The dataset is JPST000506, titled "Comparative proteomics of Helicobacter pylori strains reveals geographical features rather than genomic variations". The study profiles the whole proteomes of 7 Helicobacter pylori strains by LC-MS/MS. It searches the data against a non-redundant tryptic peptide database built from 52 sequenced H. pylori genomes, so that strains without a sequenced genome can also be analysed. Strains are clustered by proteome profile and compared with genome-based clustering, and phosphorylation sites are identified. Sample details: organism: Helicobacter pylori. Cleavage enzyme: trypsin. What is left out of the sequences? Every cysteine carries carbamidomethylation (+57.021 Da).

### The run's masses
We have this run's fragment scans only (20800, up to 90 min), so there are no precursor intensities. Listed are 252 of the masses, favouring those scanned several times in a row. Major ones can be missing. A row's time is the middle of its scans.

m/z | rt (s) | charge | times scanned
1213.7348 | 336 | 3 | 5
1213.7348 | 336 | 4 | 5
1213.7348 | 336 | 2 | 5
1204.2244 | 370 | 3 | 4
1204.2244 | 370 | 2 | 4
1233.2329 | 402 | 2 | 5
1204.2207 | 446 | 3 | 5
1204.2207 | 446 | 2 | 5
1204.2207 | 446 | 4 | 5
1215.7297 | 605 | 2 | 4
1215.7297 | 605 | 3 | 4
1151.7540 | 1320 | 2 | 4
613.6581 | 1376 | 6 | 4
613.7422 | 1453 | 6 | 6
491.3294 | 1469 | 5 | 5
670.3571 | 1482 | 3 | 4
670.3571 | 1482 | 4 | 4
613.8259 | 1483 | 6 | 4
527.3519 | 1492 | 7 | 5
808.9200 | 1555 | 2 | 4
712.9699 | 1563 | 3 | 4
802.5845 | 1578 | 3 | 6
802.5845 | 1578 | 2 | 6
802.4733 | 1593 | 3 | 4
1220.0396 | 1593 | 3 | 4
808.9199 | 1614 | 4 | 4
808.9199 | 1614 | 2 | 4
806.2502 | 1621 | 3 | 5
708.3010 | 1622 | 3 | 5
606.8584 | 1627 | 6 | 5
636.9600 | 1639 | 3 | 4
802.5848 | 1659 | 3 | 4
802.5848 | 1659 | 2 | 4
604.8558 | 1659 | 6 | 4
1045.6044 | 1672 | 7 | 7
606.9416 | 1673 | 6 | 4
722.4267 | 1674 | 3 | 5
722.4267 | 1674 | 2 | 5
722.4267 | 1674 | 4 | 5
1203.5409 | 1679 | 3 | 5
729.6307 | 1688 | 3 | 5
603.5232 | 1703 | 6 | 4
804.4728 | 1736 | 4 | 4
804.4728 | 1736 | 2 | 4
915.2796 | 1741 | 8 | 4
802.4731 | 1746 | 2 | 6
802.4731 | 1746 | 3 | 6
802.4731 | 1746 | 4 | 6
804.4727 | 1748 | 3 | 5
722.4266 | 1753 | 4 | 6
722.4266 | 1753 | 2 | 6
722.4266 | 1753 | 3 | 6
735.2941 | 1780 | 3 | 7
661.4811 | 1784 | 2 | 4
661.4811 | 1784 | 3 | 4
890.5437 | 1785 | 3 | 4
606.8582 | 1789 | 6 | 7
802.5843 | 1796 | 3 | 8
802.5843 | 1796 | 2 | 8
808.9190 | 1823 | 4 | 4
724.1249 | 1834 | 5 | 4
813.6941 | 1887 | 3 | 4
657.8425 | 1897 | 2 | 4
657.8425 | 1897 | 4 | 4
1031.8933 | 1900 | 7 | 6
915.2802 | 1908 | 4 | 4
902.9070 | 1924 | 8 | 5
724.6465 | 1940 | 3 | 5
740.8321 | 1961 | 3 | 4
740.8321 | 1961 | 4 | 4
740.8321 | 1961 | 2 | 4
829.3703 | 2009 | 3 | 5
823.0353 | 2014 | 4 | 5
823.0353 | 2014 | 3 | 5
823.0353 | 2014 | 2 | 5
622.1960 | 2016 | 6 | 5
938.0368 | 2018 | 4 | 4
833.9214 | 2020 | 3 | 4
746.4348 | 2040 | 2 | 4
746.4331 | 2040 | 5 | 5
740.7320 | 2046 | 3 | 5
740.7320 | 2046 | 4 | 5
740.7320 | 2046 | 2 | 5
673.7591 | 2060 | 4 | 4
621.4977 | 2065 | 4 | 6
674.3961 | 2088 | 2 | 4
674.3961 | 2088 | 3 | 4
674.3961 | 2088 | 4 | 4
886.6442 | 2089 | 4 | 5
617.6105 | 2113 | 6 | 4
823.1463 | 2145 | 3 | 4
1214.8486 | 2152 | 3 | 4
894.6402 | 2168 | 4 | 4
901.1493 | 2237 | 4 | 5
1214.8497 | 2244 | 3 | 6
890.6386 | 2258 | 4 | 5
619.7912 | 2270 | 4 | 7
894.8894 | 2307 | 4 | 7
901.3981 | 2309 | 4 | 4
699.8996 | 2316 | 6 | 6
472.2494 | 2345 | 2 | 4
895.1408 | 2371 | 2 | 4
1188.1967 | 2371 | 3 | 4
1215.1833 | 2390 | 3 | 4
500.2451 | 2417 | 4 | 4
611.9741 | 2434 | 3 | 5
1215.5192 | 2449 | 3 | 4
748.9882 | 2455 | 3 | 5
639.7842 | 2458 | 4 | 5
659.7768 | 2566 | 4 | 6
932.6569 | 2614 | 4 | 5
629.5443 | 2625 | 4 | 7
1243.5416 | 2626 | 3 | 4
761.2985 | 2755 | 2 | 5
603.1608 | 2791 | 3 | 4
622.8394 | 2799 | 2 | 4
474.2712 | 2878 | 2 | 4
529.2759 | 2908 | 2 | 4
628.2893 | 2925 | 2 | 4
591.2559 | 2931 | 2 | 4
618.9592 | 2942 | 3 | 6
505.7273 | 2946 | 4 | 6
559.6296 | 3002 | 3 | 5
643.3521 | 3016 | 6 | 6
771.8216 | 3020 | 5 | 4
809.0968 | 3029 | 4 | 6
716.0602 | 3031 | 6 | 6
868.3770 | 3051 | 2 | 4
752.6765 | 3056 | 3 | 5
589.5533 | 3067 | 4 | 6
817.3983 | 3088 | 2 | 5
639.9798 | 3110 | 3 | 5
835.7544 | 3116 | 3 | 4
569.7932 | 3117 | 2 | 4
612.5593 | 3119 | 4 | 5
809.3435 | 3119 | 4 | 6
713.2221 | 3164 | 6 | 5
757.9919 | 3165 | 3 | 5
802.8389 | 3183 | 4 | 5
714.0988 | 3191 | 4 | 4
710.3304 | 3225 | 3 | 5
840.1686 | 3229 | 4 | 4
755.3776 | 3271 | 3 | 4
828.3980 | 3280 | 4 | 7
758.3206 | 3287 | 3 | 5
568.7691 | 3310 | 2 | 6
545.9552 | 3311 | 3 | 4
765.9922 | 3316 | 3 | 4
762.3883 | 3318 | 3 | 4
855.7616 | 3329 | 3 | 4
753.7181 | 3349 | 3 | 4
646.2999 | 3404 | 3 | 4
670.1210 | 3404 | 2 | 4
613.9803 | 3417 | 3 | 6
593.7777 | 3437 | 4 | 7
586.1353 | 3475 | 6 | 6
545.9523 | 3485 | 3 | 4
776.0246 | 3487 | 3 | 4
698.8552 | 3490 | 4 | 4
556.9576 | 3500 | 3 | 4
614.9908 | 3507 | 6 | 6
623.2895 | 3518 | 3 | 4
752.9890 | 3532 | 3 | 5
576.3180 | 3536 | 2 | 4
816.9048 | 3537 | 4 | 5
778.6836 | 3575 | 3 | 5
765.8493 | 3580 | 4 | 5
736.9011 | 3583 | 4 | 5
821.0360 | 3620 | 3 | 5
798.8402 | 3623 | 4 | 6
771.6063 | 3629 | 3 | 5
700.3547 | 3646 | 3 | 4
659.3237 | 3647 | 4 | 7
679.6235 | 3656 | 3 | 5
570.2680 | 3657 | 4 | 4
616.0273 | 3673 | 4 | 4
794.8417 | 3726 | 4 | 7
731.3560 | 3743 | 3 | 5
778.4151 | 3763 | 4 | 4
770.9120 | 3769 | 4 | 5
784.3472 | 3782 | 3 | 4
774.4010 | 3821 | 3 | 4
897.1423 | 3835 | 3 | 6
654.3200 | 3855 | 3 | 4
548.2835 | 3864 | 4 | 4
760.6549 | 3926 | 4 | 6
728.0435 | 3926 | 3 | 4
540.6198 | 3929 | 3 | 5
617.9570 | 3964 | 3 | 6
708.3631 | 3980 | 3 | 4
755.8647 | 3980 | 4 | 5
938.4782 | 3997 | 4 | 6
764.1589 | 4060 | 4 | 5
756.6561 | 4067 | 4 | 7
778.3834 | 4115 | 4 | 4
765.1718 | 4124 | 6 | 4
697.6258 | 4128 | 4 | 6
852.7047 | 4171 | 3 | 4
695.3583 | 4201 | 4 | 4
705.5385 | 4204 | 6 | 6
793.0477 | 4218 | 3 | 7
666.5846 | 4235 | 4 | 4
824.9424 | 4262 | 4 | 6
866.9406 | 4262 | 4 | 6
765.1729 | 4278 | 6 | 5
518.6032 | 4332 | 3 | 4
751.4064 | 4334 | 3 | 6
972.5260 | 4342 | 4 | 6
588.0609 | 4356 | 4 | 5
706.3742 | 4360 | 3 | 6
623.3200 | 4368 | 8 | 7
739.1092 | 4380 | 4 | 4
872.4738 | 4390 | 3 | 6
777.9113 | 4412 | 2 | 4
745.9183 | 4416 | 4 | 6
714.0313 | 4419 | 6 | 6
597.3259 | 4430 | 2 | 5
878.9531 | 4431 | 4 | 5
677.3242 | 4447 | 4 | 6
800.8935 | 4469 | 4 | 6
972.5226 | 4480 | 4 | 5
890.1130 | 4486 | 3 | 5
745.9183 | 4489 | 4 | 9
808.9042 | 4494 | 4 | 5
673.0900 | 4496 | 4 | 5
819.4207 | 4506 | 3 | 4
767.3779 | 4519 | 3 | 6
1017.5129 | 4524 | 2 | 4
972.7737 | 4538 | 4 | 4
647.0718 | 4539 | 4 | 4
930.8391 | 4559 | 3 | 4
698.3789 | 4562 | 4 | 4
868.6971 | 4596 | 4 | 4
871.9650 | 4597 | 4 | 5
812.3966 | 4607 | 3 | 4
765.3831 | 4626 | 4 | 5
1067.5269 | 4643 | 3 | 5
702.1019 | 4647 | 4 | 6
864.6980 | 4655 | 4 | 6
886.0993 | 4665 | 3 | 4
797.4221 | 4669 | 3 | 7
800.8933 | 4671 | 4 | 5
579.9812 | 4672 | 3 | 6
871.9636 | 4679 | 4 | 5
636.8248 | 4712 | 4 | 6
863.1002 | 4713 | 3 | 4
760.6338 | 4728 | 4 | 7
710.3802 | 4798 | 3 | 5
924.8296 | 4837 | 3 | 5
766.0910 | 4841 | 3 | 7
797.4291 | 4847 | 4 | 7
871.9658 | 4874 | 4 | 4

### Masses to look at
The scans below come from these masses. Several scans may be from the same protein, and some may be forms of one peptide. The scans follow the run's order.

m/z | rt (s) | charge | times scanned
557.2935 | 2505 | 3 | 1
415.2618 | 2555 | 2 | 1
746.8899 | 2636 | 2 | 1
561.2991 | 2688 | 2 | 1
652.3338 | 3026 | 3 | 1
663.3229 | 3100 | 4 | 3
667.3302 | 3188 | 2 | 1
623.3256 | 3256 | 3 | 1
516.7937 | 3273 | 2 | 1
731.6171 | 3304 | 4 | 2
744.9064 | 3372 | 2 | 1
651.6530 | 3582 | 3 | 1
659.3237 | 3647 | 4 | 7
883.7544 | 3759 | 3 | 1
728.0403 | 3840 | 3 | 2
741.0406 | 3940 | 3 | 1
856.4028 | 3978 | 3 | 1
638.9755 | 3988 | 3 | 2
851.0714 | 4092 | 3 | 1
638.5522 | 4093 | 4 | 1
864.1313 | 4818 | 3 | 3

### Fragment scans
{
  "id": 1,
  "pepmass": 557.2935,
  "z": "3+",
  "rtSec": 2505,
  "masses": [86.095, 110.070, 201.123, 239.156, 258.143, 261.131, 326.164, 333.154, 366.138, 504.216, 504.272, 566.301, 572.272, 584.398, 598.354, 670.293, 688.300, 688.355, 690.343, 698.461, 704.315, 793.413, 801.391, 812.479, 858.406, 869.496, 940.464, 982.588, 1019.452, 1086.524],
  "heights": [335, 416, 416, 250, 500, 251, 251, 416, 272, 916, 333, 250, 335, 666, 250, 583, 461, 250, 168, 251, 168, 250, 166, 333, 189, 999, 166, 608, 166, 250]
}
Labelled peaks: 812.48 (y7) | 869.50 (y8) | 982.59 (y9) | 261.13 (b2) | 504.22 (b4) | 688.30 (b6) | 801.39 (b7) | 858.41 (b8) | 258.14 (y2-NH3) | 670.29 (b6-H2O) | 201.12 (internal SL) | 86.10 (Imm-L/I)
Candidate: LM(ox)ENPSLGNNPLVQK
Confidence in the match: 90%

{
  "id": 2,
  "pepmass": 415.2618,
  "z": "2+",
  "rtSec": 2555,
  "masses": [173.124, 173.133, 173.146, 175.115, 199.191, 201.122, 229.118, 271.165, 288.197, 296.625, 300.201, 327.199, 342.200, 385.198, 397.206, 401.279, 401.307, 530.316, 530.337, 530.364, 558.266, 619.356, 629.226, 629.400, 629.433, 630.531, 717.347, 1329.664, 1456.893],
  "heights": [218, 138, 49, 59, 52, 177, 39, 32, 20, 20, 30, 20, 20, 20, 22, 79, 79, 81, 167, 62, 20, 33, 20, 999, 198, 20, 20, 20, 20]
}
Labelled peaks: 175.12 (y1) | 288.20 (y2) | 401.28 (y3) | 530.34 (y4) | 629.40 (y5) | 201.12 (b2) | 173.12 (a2) | 342.20 (internal IVE)
Candidate: SIVEIIR
Confidence in the match: 85%
Other contenders: SIVELLR (confidence 10%)
The sequence fits with Ile and with Leu.

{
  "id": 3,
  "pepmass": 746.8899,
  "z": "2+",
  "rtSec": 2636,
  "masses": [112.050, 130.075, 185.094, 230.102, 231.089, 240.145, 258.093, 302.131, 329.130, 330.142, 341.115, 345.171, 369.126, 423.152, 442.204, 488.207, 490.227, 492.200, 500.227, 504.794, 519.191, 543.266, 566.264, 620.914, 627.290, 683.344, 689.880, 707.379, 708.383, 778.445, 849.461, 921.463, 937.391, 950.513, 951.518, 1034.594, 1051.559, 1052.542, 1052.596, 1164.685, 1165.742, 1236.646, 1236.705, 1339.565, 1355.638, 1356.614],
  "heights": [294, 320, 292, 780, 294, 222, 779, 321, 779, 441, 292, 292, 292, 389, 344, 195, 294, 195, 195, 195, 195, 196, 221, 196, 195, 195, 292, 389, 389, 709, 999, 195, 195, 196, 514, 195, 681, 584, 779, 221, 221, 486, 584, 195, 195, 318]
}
Labelled peaks: 707.38 (y7) | 849.46 (y9) | 950.51 (y10) | 1051.56 (y11) | 258.09 (b2) | 329.13 (b3) | 543.27 (b5) | 230.10 (a2)
Candidate: PCALTTAAGASFVAR
Confidence in the match: 90%

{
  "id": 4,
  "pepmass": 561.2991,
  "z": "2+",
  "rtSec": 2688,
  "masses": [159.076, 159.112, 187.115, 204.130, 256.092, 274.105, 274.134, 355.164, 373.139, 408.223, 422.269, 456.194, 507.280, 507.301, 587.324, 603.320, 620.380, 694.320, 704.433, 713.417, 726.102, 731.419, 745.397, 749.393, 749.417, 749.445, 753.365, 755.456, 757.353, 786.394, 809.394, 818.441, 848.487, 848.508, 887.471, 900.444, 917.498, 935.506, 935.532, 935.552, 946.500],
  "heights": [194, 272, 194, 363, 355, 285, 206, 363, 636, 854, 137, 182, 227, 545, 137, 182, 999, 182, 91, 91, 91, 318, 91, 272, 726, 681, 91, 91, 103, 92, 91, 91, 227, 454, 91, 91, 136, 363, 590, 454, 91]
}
Labelled peaks: 408.22 (y4) | 507.30 (y5) | 620.38 (y6) | 749.42 (y7) | 848.49 (y8) | 935.53 (y9) | 274.11 (b3) | 731.42 (y7-H2O) | 917.50 (y9-H2O) | 256.09 (b3-H2O) | 355.16 (b4-H2O) | 753.37 (b8-H2O) | 900.44 (b9-H2O) | 159.08 (a2)
Candidate: GESVELVGFGK
Confidence in the match: 99%

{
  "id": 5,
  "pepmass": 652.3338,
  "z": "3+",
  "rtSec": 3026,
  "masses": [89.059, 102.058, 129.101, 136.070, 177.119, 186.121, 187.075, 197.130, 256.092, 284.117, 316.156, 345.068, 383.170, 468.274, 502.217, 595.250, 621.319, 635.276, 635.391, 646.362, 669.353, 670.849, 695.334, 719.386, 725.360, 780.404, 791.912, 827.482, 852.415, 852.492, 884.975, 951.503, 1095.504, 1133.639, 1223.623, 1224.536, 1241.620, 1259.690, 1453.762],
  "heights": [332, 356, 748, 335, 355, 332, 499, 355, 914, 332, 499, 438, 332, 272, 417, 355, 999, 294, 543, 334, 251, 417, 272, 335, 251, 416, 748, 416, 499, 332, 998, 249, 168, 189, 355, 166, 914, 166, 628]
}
Labelled peaks: 852.42 (y7) | 1241.62 (y11) | 621.32 (y11++) | 670.85 (y12++) | 1453.76 (y13) | 791.91 (y14++) | 884.98 (y16++) | 187.08 (b2) | 502.22 (b5) | 1223.62 (y11-H2O) | 256.09 (b3-H2O)
Candidate: GESVELVGFGKFETAEQK
Confidence in the match: 90%

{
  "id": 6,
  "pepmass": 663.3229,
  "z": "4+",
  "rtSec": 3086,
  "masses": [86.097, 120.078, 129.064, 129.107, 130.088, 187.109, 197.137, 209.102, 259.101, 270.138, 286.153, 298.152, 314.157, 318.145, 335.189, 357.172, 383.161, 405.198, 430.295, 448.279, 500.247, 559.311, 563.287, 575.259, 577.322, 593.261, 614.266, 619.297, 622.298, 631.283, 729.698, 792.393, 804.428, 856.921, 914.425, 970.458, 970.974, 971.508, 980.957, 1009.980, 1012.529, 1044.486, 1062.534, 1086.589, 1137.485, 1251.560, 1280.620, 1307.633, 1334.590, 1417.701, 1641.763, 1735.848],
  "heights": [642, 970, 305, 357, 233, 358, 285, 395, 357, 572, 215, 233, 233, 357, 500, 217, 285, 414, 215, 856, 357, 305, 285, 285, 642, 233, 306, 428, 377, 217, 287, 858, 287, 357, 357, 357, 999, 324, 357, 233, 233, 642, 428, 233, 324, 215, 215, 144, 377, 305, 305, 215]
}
Labelled peaks: 335.19 (y3) | 448.28 (y4) | 577.32 (y5) | 1062.53 (y9) | 1280.62 (y11) | 1417.70 (y12) | 1641.76 (y14) | 856.92 (y15++) | 914.43 (y16++) | 970.97 (y17++) | 1044.49 (y18++) | 729.70 (y19+++) | 792.39 (y21+++) | 129.06 (b2) | 563.29 (b6) | 130.09 (y1-NH3) | 559.31 (y5-H2O) | 187.11 (internal SV) | 209.10 (internal HA) | 86.10 (Imm-L/I) | 120.08 (Imm-F)
Candidate: AGFTSVM(ox)IDASHHAFEENLELTSK
Confidence in the match: 99%

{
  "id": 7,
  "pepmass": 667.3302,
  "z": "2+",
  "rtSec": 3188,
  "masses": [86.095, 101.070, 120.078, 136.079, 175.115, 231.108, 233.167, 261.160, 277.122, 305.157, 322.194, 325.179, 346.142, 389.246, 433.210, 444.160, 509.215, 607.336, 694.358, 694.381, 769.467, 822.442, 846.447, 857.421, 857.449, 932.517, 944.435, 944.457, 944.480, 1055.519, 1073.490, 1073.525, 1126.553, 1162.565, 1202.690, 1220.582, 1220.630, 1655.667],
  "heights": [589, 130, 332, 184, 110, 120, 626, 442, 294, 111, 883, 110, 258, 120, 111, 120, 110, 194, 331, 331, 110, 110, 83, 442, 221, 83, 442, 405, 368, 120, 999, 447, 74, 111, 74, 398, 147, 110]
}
Labelled peaks: 322.19 (y2) | 607.34 (y5) | 694.36 (y6) | 857.42 (y7) | 944.46 (y8) | 1073.49 (y9) | 1220.58 (y10) | 261.16 (b2) | 305.16 (y2-NH3) | 233.17 (a2) | 277.12 (internal FE) | 433.21 (internal GLDF) | 86.10 (Imm-L/I) | 120.08 (Imm-F) | 136.08 (Imm-Y)
Candidate: IFESYSGLDFR
Confidence in the match: 99%

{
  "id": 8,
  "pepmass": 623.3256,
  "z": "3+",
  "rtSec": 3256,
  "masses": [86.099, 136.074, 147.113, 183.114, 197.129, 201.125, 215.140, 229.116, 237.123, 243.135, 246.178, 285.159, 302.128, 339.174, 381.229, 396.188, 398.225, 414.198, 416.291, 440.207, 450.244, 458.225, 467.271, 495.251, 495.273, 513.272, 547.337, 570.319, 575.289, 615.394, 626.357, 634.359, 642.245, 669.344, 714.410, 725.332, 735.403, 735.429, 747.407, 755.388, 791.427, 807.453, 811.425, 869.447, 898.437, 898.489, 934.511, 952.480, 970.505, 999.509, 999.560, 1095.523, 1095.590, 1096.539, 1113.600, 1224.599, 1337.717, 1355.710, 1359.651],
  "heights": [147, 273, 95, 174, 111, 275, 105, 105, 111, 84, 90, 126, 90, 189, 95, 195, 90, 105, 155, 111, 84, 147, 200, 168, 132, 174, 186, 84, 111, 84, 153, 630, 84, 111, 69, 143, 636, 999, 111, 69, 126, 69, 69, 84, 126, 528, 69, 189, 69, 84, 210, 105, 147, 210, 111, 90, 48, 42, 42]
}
Labelled peaks: 147.11 (y1) | 246.18 (y2) | 416.29 (y4) | 547.34 (y5) | 634.36 (y6) | 735.40 (y7) | 999.51 (y9) | 1355.71 (y12) | 229.12 (b2) | 414.20 (b4) | 513.27 (b5) | 626.36 (b6) | 755.39 (b7) | 869.45 (b8) | 1096.54 (y10-NH3) | 1224.60 (y11-H2O) | 669.34 (y12-H2O++) | 811.43 (y15-H2O++) | 396.19 (b4-H2O) | 495.25 (b5-H2O) | 952.48 (b9-H2O) | 201.13 (a2) | 215.14 (internal LE-CO) | 243.14 (internal LE) | 458.23 (internal LENT) | 86.10 (Imm-L/I) | 136.07 (Imm-Y)
Candidate: EVQGVLENTYTSMGIVK
Confidence in the match: 99%

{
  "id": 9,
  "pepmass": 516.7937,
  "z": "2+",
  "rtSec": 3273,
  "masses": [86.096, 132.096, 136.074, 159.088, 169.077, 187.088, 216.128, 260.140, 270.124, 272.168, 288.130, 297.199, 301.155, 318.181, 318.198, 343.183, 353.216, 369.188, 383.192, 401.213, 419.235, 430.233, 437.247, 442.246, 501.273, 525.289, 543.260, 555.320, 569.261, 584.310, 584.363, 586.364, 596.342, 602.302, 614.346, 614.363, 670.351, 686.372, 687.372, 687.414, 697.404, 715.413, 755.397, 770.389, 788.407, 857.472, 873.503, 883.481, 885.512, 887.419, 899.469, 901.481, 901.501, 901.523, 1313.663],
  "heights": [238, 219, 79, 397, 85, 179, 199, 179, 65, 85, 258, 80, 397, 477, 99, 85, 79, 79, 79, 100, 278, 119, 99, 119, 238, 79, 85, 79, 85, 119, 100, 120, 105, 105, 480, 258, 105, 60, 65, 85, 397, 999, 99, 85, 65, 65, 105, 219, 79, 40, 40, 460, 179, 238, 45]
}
Labelled peaks: 318.18 (y2) | 419.24 (y3) | 430.23 (b4) | 501.27 (b5) | 614.35 (b6) | 715.41 (b7) | 901.48 (b8) | 401.21 (y3-H2O) | 297.20 (b3-H2O) | 596.34 (b6-H2O) | 697.40 (b7-H2O) | 883.48 (b8-H2O) | 442.25 (b8-H2O++) | 86.10 (Imm-L/I)
Candidate: SKVDAITWL
Confidence in the match: 99%

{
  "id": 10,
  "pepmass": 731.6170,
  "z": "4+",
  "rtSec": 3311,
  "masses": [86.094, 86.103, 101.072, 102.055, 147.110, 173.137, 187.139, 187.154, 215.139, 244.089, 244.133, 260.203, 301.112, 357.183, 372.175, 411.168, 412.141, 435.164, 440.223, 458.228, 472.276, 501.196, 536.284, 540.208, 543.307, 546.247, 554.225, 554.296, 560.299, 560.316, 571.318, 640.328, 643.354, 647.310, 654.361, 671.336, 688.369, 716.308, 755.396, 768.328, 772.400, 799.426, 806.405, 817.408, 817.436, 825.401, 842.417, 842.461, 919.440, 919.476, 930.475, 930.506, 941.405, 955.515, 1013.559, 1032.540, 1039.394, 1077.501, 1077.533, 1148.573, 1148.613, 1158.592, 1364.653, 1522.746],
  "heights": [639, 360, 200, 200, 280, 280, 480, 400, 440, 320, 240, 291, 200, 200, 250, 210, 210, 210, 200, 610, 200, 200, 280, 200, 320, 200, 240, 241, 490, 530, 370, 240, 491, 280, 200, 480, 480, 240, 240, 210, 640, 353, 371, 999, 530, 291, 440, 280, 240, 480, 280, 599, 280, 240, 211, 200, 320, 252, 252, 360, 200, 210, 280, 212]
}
Labelled peaks: 147.11 (y1) | 260.20 (y2) | 560.30 (y5) | 688.37 (y6) | 817.41 (y7) | 930.48 (y8) | 1077.53 (y9) | 1148.57 (y10) | 1364.65 (y12) | 215.14 (b2) | 458.23 (b4) | 571.32 (b5) | 1158.59 (b11) | 671.34 (y6-NH3) | 440.22 (b4-H2O) | 654.36 (b6-H2O) | 755.40 (b7-H2O) | 842.42 (b8-H2O) | 955.52 (b9-H2O) | 86.09 (Imm-L/I) | 101.07 (Imm-Q) | 102.06 (Imm-E)
Candidate: TIENITTSIQGVSSQSEAM(ox)IEQGQDIK
Confidence in the match: 90%

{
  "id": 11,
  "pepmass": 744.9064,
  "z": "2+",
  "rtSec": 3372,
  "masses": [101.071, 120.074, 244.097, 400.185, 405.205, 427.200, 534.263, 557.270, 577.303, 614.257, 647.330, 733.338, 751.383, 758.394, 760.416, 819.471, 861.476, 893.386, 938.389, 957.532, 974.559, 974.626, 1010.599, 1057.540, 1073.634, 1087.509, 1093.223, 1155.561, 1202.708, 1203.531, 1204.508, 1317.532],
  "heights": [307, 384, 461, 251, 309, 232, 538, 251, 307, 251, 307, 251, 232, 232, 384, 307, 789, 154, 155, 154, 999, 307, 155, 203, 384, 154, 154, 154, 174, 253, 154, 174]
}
Labelled peaks: 405.21 (y4) | 647.33 (y6) | 760.42 (y7) | 861.48 (y8) | 974.56 (y9) | 1073.63 (y10) | 957.53 (y9-NH3)
Candidate: ATNEVLTILENGSK
Confidence in the match: 90%

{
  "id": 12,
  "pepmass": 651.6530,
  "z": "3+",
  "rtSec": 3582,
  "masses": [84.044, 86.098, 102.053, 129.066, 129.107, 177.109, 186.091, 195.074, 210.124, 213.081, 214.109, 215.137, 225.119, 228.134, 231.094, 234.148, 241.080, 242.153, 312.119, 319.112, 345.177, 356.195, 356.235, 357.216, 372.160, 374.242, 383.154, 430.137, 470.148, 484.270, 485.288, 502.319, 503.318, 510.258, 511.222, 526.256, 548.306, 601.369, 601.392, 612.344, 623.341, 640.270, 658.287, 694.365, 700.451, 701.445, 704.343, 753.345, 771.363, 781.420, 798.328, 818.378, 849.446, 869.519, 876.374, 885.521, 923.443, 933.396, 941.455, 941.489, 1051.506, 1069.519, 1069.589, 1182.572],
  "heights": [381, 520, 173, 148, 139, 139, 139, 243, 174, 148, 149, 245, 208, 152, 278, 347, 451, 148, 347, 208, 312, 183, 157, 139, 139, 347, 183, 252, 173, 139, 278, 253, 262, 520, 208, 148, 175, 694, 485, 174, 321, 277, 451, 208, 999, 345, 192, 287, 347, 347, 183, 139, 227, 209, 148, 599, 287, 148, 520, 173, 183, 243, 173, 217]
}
Labelled peaks: 234.15 (y2) | 510.26 (y4) | 623.34 (y5) | 694.37 (y6) | 781.42 (y7) | 941.46 (y8) | 1069.52 (y9) | 1182.57 (y10) | 658.29 (b6) | 771.36 (b7) | 345.18 (y3-H2O) | 923.44 (y8-H2O) | 1051.51 (y9-H2O) | 526.26 (y9-H2O++) | 704.34 (y12-NH3++) | 241.08 (b2-H2O) | 312.12 (b3-H2O) | 383.15 (b4-H2O) | 511.22 (b5-H2O) | 640.27 (b6-H2O) | 753.35 (b7-H2O) | 102.05 (a1) | 231.09 (a2) | 242.15 (internal LQ) | 319.11 (internal CSA) | 86.10 (Imm-L/I)
Candidate: EEAAQELLQCSAIFESK
Confidence in the match: 99%

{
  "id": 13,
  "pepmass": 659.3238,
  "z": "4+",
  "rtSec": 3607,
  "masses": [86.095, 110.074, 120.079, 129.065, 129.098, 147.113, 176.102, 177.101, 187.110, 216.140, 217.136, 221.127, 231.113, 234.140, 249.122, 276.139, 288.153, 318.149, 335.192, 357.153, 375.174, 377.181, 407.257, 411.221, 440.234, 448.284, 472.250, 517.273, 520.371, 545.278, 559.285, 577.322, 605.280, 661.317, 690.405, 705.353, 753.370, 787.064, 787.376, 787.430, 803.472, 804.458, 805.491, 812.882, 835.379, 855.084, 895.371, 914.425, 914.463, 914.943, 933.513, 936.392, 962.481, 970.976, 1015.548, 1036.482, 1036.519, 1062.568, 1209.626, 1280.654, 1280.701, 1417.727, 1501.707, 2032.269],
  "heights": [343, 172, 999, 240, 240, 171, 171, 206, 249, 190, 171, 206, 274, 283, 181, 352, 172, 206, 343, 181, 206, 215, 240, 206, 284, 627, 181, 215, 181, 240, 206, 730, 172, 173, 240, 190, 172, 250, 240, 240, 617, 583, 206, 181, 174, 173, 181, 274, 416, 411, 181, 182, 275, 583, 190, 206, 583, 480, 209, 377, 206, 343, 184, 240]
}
Relative to scan 6, this peptide measures about 16.00 Da lighter. Recurring here: that scan's b2, y3, y4, y5, y16++ and y17++. Shifted by that mass, divided by the ion's charge: that scan's y18++ to 1036.48.
Labelled peaks: 147.11 (y1) | 234.14 (y2) | 335.19 (y3) | 448.28 (y4) | 577.32 (y5) | 690.41 (y6) | 804.46 (y7) | 1280.65 (y11) | 914.43 (y16++) | 970.98 (y17++) | 1036.48 (y18++) | 753.37 (y20+++) | 855.08 (y23+++) | 129.07 (b2) | 276.14 (b3) | 377.18 (b4) | 787.43 (y7-NH3) | 812.88 (y14-NH3++) | 545.28 (b6-H2O) | 187.11 (internal SV) | 231.11 (internal FT-H2O) | 249.12 (internal FT) | 318.15 (internal SVM) | 86.10 (Imm-L/I) | 110.07 (Imm-H) | 120.08 (Imm-F)
Candidate: AGFTSVMIDASHHAFEENLELTSK
Confidence in the match: 99%

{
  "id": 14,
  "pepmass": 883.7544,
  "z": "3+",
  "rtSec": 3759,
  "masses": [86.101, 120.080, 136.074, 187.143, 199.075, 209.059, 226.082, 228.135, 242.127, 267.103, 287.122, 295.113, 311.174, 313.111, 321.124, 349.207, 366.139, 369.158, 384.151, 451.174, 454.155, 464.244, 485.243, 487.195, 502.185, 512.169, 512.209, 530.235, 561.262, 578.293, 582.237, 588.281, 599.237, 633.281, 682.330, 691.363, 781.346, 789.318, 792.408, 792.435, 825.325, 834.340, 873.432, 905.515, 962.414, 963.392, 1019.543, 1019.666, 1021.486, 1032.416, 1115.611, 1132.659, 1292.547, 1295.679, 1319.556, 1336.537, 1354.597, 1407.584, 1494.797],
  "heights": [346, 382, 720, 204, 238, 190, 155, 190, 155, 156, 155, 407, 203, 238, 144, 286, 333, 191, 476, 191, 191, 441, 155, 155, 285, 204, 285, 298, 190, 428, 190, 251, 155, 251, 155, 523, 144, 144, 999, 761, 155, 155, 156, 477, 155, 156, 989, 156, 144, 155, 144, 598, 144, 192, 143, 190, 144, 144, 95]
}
Labelled peaks: 349.21 (y3) | 464.24 (y4) | 691.36 (y6) | 792.41 (y7) | 1019.54 (y9) | 1295.68 (y11) | 561.26 (y5-NH3) | 1115.61 (y10-NH3) | 226.08 (b2-H2O) | 313.11 (b3-H2O) | 384.15 (b4-H2O) | 512.21 (b5-H2O) | 599.24 (b6-H2O) | 834.34 (b8-NH3) | 1336.54 (b13-H2O) | 228.14 (internal LN) | 120.08 (Imm-F) | 136.07 (Imm-Y)
Candidate: ENSAQSSFESADTYLNITLNDTTK
Confidence in the match: 90%

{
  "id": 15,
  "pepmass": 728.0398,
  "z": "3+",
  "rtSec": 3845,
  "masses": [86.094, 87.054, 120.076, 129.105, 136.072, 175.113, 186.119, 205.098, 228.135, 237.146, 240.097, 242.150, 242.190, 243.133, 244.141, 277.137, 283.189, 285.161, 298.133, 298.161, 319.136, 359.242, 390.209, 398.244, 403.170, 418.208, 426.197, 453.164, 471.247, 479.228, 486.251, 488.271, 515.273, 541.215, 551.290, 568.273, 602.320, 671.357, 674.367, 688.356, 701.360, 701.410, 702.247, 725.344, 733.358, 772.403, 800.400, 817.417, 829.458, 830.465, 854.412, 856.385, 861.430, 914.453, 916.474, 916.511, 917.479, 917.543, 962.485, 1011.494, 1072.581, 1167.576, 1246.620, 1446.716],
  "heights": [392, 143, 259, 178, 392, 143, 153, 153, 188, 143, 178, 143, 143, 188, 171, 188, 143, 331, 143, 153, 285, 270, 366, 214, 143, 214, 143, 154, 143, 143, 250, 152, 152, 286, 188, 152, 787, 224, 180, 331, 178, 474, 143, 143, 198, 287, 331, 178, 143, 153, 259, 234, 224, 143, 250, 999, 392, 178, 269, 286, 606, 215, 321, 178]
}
Labelled peaks: 359.24 (y3) | 829.46 (y7) | 1072.58 (y10) | 398.24 (b4) | 671.36 (b6) | 800.40 (b7) | 772.40 (a7) | 86.09 (Imm-L/I) | 830.47 (y7 13C)
Candidate: ILNGICEYFGVSQVNEALR
Confidence in the match: 90%

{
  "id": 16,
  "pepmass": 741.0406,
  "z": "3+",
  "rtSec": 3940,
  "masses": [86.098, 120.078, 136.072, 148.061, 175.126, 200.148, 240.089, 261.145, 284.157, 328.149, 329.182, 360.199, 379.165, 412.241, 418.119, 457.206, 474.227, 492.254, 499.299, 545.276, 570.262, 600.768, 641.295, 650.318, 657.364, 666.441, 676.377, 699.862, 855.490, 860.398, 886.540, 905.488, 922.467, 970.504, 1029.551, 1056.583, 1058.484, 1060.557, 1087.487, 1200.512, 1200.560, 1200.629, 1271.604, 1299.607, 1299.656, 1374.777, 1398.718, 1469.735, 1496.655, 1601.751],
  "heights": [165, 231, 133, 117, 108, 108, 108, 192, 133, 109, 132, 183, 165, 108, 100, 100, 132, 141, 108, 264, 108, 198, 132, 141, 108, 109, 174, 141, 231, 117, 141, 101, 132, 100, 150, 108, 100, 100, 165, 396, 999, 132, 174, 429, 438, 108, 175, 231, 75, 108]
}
Labelled peaks: 148.06 (y1) | 261.15 (y2) | 1200.56 (b10) | 600.77 (b10++) | 1299.61 (b11) | 650.32 (b11++) | 1469.74 (b13) | 641.30 (b11-H2O++) | 329.18 (internal TNI) | 379.17 (internal YTN) | 86.10 (Imm-L/I)
Candidate: LLDRIEDDDDVVALYTNIE
Confidence in the match: 90%

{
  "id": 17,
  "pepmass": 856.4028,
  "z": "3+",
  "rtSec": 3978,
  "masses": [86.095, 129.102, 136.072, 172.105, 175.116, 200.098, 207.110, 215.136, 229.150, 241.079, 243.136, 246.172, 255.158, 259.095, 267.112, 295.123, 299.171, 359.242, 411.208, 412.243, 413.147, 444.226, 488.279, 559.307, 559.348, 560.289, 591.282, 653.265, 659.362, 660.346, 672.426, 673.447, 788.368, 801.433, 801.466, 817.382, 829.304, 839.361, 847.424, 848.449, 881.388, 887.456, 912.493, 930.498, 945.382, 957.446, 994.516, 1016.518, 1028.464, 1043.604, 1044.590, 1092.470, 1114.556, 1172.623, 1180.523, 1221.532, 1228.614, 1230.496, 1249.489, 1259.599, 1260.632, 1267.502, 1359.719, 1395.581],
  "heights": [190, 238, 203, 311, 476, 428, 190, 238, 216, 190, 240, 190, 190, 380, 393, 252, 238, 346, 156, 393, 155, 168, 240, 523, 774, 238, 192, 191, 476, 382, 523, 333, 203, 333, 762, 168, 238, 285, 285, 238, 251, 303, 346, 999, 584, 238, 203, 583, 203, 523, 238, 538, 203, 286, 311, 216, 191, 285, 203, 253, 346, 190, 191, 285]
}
Labelled peaks: 175.12 (y1) | 359.24 (y3) | 488.28 (y4) | 801.43 (y7) | 930.50 (y8) | 1172.62 (y10) | 653.27 (b5) | 945.38 (b7) | 912.49 (y8-H2O) | 1249.49 (b10-NH3) | 267.11 (a2) | 86.10 (Imm-L/I)
Candidate: M(ox)FDSRYEFSSEELEEIAEIAR
Confidence in the match: 90%

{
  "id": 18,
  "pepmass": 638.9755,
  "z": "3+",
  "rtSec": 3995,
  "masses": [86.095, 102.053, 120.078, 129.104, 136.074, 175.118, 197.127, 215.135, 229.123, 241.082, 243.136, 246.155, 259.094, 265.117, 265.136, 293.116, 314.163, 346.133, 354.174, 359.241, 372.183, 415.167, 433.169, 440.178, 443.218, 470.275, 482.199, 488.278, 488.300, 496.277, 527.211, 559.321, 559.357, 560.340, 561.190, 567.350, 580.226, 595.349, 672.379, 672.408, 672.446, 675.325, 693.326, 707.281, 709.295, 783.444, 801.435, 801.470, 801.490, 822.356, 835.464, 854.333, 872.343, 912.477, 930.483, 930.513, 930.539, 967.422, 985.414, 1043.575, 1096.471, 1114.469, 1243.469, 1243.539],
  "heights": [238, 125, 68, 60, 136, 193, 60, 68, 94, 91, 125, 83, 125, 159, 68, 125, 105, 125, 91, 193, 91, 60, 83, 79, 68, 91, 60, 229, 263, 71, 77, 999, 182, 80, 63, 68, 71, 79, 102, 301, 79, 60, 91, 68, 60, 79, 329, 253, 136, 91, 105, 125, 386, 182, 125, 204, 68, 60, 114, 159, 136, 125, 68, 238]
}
Against scan 17, this peptide measures about 652.28 Da lighter. The peaks in common include that scan's y1, y3, y4, y7 and y8.
Labelled peaks: 175.12 (y1) | 246.16 (y2) | 359.24 (y3) | 488.28 (y4) | 559.32 (y5) | 672.41 (y6) | 801.44 (y7) | 930.48 (y8) | 1043.58 (y9) | 293.12 (b2) | 440.18 (b3) | 527.21 (b4) | 872.34 (b7) | 985.41 (b8) | 1114.47 (b9) | 470.28 (y4-H2O) | 783.44 (y7-H2O) | 912.48 (y8-H2O) | 854.33 (b7-H2O) | 967.42 (b8-H2O) | 265.12 (a2) | 241.08 (internal EE-H2O) | 259.09 (internal EE) | 86.10 (Imm-L/I) | 120.08 (Imm-F) | 136.07 (Imm-Y)
Candidate: YEFSSEELEEIAEIAR
Confidence in the match: 99%

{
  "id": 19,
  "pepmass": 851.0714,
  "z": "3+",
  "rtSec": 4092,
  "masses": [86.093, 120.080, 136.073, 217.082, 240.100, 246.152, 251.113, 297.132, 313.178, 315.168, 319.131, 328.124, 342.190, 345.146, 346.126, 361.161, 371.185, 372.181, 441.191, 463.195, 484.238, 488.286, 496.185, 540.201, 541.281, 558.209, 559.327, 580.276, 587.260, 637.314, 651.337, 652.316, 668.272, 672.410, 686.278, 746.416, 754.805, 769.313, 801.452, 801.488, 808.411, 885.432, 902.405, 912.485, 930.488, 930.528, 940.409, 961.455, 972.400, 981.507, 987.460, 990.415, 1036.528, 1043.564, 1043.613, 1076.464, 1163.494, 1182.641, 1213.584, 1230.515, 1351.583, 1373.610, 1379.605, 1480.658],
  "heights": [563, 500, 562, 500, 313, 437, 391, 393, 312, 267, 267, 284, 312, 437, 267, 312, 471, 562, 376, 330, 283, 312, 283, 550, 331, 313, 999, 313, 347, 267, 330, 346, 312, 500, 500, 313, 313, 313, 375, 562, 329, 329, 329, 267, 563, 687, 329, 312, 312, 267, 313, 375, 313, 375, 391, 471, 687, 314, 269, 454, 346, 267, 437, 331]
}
Relative to scan 18, this peptide measures about 636.29 Da heavier. Recurring here: that scan's y2, y4, y5, y6, y7, y8 and y9. Moved by the same mass: that scan's b3 to 1076.46 (b8 here), b4 to 1163.49 (b9 here).
Labelled peaks: 246.15 (y2) | 488.29 (y4) | 559.33 (y5) | 672.41 (y6) | 801.45 (y7) | 930.49 (y8) | 1043.56 (y9) | 651.34 (y11++) | 1076.46 (b8) | 1163.49 (b9) | 754.81 (b12++) | 940.41 (b15++) | 912.49 (y8-H2O) | 346.13 (internal SEE) | 372.18 (internal EEL) | 120.08 (Imm-F)
Candidate: MFDSRYEFSSEELEEIAEIAR
Confidence in the match: 99%

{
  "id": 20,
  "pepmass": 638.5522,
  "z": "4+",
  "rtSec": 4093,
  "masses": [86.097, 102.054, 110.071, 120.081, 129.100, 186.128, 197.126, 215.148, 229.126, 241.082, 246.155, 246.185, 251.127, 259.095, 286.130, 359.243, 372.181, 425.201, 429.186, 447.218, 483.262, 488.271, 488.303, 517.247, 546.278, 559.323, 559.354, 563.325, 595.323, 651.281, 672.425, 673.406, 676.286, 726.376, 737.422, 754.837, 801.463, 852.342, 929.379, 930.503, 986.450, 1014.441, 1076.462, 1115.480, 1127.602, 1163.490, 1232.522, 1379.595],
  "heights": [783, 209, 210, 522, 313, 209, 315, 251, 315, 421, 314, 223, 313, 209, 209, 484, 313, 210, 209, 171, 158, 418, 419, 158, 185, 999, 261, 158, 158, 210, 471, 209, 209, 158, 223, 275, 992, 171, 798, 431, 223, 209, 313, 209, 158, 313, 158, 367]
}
The same neutral mass as scan 19, at another charge and at about the same time. The peaks in common include that scan's b8, b9, y2, y5, y7 and y8.
Labelled peaks: 246.16 (y2) | 359.24 (y3) | 559.32 (y5) | 801.46 (y7) | 930.50 (y8) | 929.38 (b7) | 1076.46 (b8) | 1163.49 (b9) | 229.13 (y2-NH3) | 1232.52 (b10-H2O) | 251.13 (a2) | 372.18 (internal EEL) | 86.10 (Imm-L/I) | 120.08 (Imm-F)
Candidate: MFDSRYEFSSEELEEIAEIAR
Confidence in the match: 90%

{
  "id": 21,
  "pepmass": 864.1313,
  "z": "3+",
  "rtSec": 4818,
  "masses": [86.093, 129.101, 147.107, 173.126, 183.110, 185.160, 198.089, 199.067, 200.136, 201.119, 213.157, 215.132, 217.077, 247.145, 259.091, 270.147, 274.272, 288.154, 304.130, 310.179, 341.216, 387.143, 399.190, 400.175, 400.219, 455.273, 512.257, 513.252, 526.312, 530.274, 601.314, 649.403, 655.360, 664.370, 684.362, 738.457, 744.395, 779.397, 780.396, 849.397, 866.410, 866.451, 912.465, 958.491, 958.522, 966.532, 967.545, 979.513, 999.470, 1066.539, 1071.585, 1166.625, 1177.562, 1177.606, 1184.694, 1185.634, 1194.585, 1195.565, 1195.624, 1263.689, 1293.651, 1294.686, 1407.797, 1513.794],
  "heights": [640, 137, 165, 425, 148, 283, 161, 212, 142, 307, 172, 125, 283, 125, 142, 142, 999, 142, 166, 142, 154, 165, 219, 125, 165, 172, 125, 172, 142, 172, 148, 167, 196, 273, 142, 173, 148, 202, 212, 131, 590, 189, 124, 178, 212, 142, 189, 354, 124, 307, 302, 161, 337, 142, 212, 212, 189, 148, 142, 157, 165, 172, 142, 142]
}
Labelled peaks: 866.41 (y8) | 979.51 (y9) | 1066.54 (y10) | 1194.59 (y11) | 1293.65 (y12) | 966.53 (y18++) | 1195.62 (y22++) | 288.15 (b3) | 530.27 (b5) | 129.10 (y1-H2O) | 849.40 (y8-NH3) | 1177.56 (y11-NH3) | 183.11 (b2-H2O) | 270.15 (b3-H2O) | 399.19 (b4-H2O) | 1166.63 (b11-H2O) | 173.13 (a2) | 341.22 (internal INI)
Candidate: SLSEIEANINILVQSISDTSESIK
Confidence in the match: 90%

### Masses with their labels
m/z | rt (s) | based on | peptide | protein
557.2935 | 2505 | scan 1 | LM(ox)ENPSLGNNPLVQK | Methyl-accepting chemotaxis protein (A0AB37UXN8)
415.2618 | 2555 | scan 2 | SIVEIIR | Methyl-accepting chemotaxis protein (A0AB37UXN8)
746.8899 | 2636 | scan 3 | PCALTTAAGASFVAR | korB
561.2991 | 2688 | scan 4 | GESVELVGFGK | hup
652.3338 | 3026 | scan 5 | GESVELVGFGKFETAEQK | hup
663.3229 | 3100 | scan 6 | AGFTSVM(ox)IDASHHAFEENLELTSK | fba
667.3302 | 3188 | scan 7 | IFESYSGLDFR | Methyl-accepting chemotaxis protein (A0AB37UXN8)
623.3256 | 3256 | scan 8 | EVQGVLENTYTSMGIVK | Methyl-accepting chemotaxis protein (A0AB37UXN8)
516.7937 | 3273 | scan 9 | SKVDAITWL | rdxA
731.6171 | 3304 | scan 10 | TIENITTSIQGVSSQSEAM(ox)IEQGQDIK | Methyl-accepting chemotaxis protein (A0AB37UXN8)
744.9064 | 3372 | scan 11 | ATNEVLTILENGSK | a variant or close relative of Methyl-accepting chemotaxis protein (A0AB37UXN8)
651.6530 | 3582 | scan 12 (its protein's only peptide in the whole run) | EEAAQELLQCSAIFESK | Secreted protein (A0A377IS38) (rests on one peptide)
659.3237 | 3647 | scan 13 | AGFTSVMIDASHHAFEENLELTSK | fba
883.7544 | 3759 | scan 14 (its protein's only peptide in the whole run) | ENSAQSSFESADTYLNITLNDTTK | ccsA (rests on one peptide)
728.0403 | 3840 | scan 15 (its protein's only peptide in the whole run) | ILNGICEYFGVSQVNEALR | a variant or close relative of hisS (rests on one peptide)
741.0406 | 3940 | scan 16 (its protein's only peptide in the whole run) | LLDRIEDDDDVVALYTNIE | jhp_0149 (or a close relative) (rests on one peptide)
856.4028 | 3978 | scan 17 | M(ox)FDSRYEFSSEELEEIAEIAR | a variant or close relative of rdxA
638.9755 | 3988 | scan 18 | YEFSSEELEEIAEIAR | rdxA
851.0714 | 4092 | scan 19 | MFDSRYEFSSEELEEIAEIAR | a variant or close relative of rdxA
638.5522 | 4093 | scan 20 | MFDSRYEFSSEELEEIAEIAR | a variant or close relative of rdxA
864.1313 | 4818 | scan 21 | SLSEIEANINILVQSISDTSESIK | Methyl-accepting chemotaxis protein (A0AB37UXN8)

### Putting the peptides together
- Scans 1, 2, 7, 8, 10, 11 and 21: 7 peptides of Methyl-accepting chemotaxis protein (EC547_07310, A0AB37UXN8) or of its close relatives.
- Scans 4 and 5: 2 peptides of DNA-binding protein HU (hup, Q9ZL08). These scans cover residues 40-57 of its 94 residues.
- Scans 9, 17, 18, 19 and 20: 3 peptides of Oxygen-insensitive NADPH nitroreductase (rdxA, A0A6S6PDE9) or of its close relatives.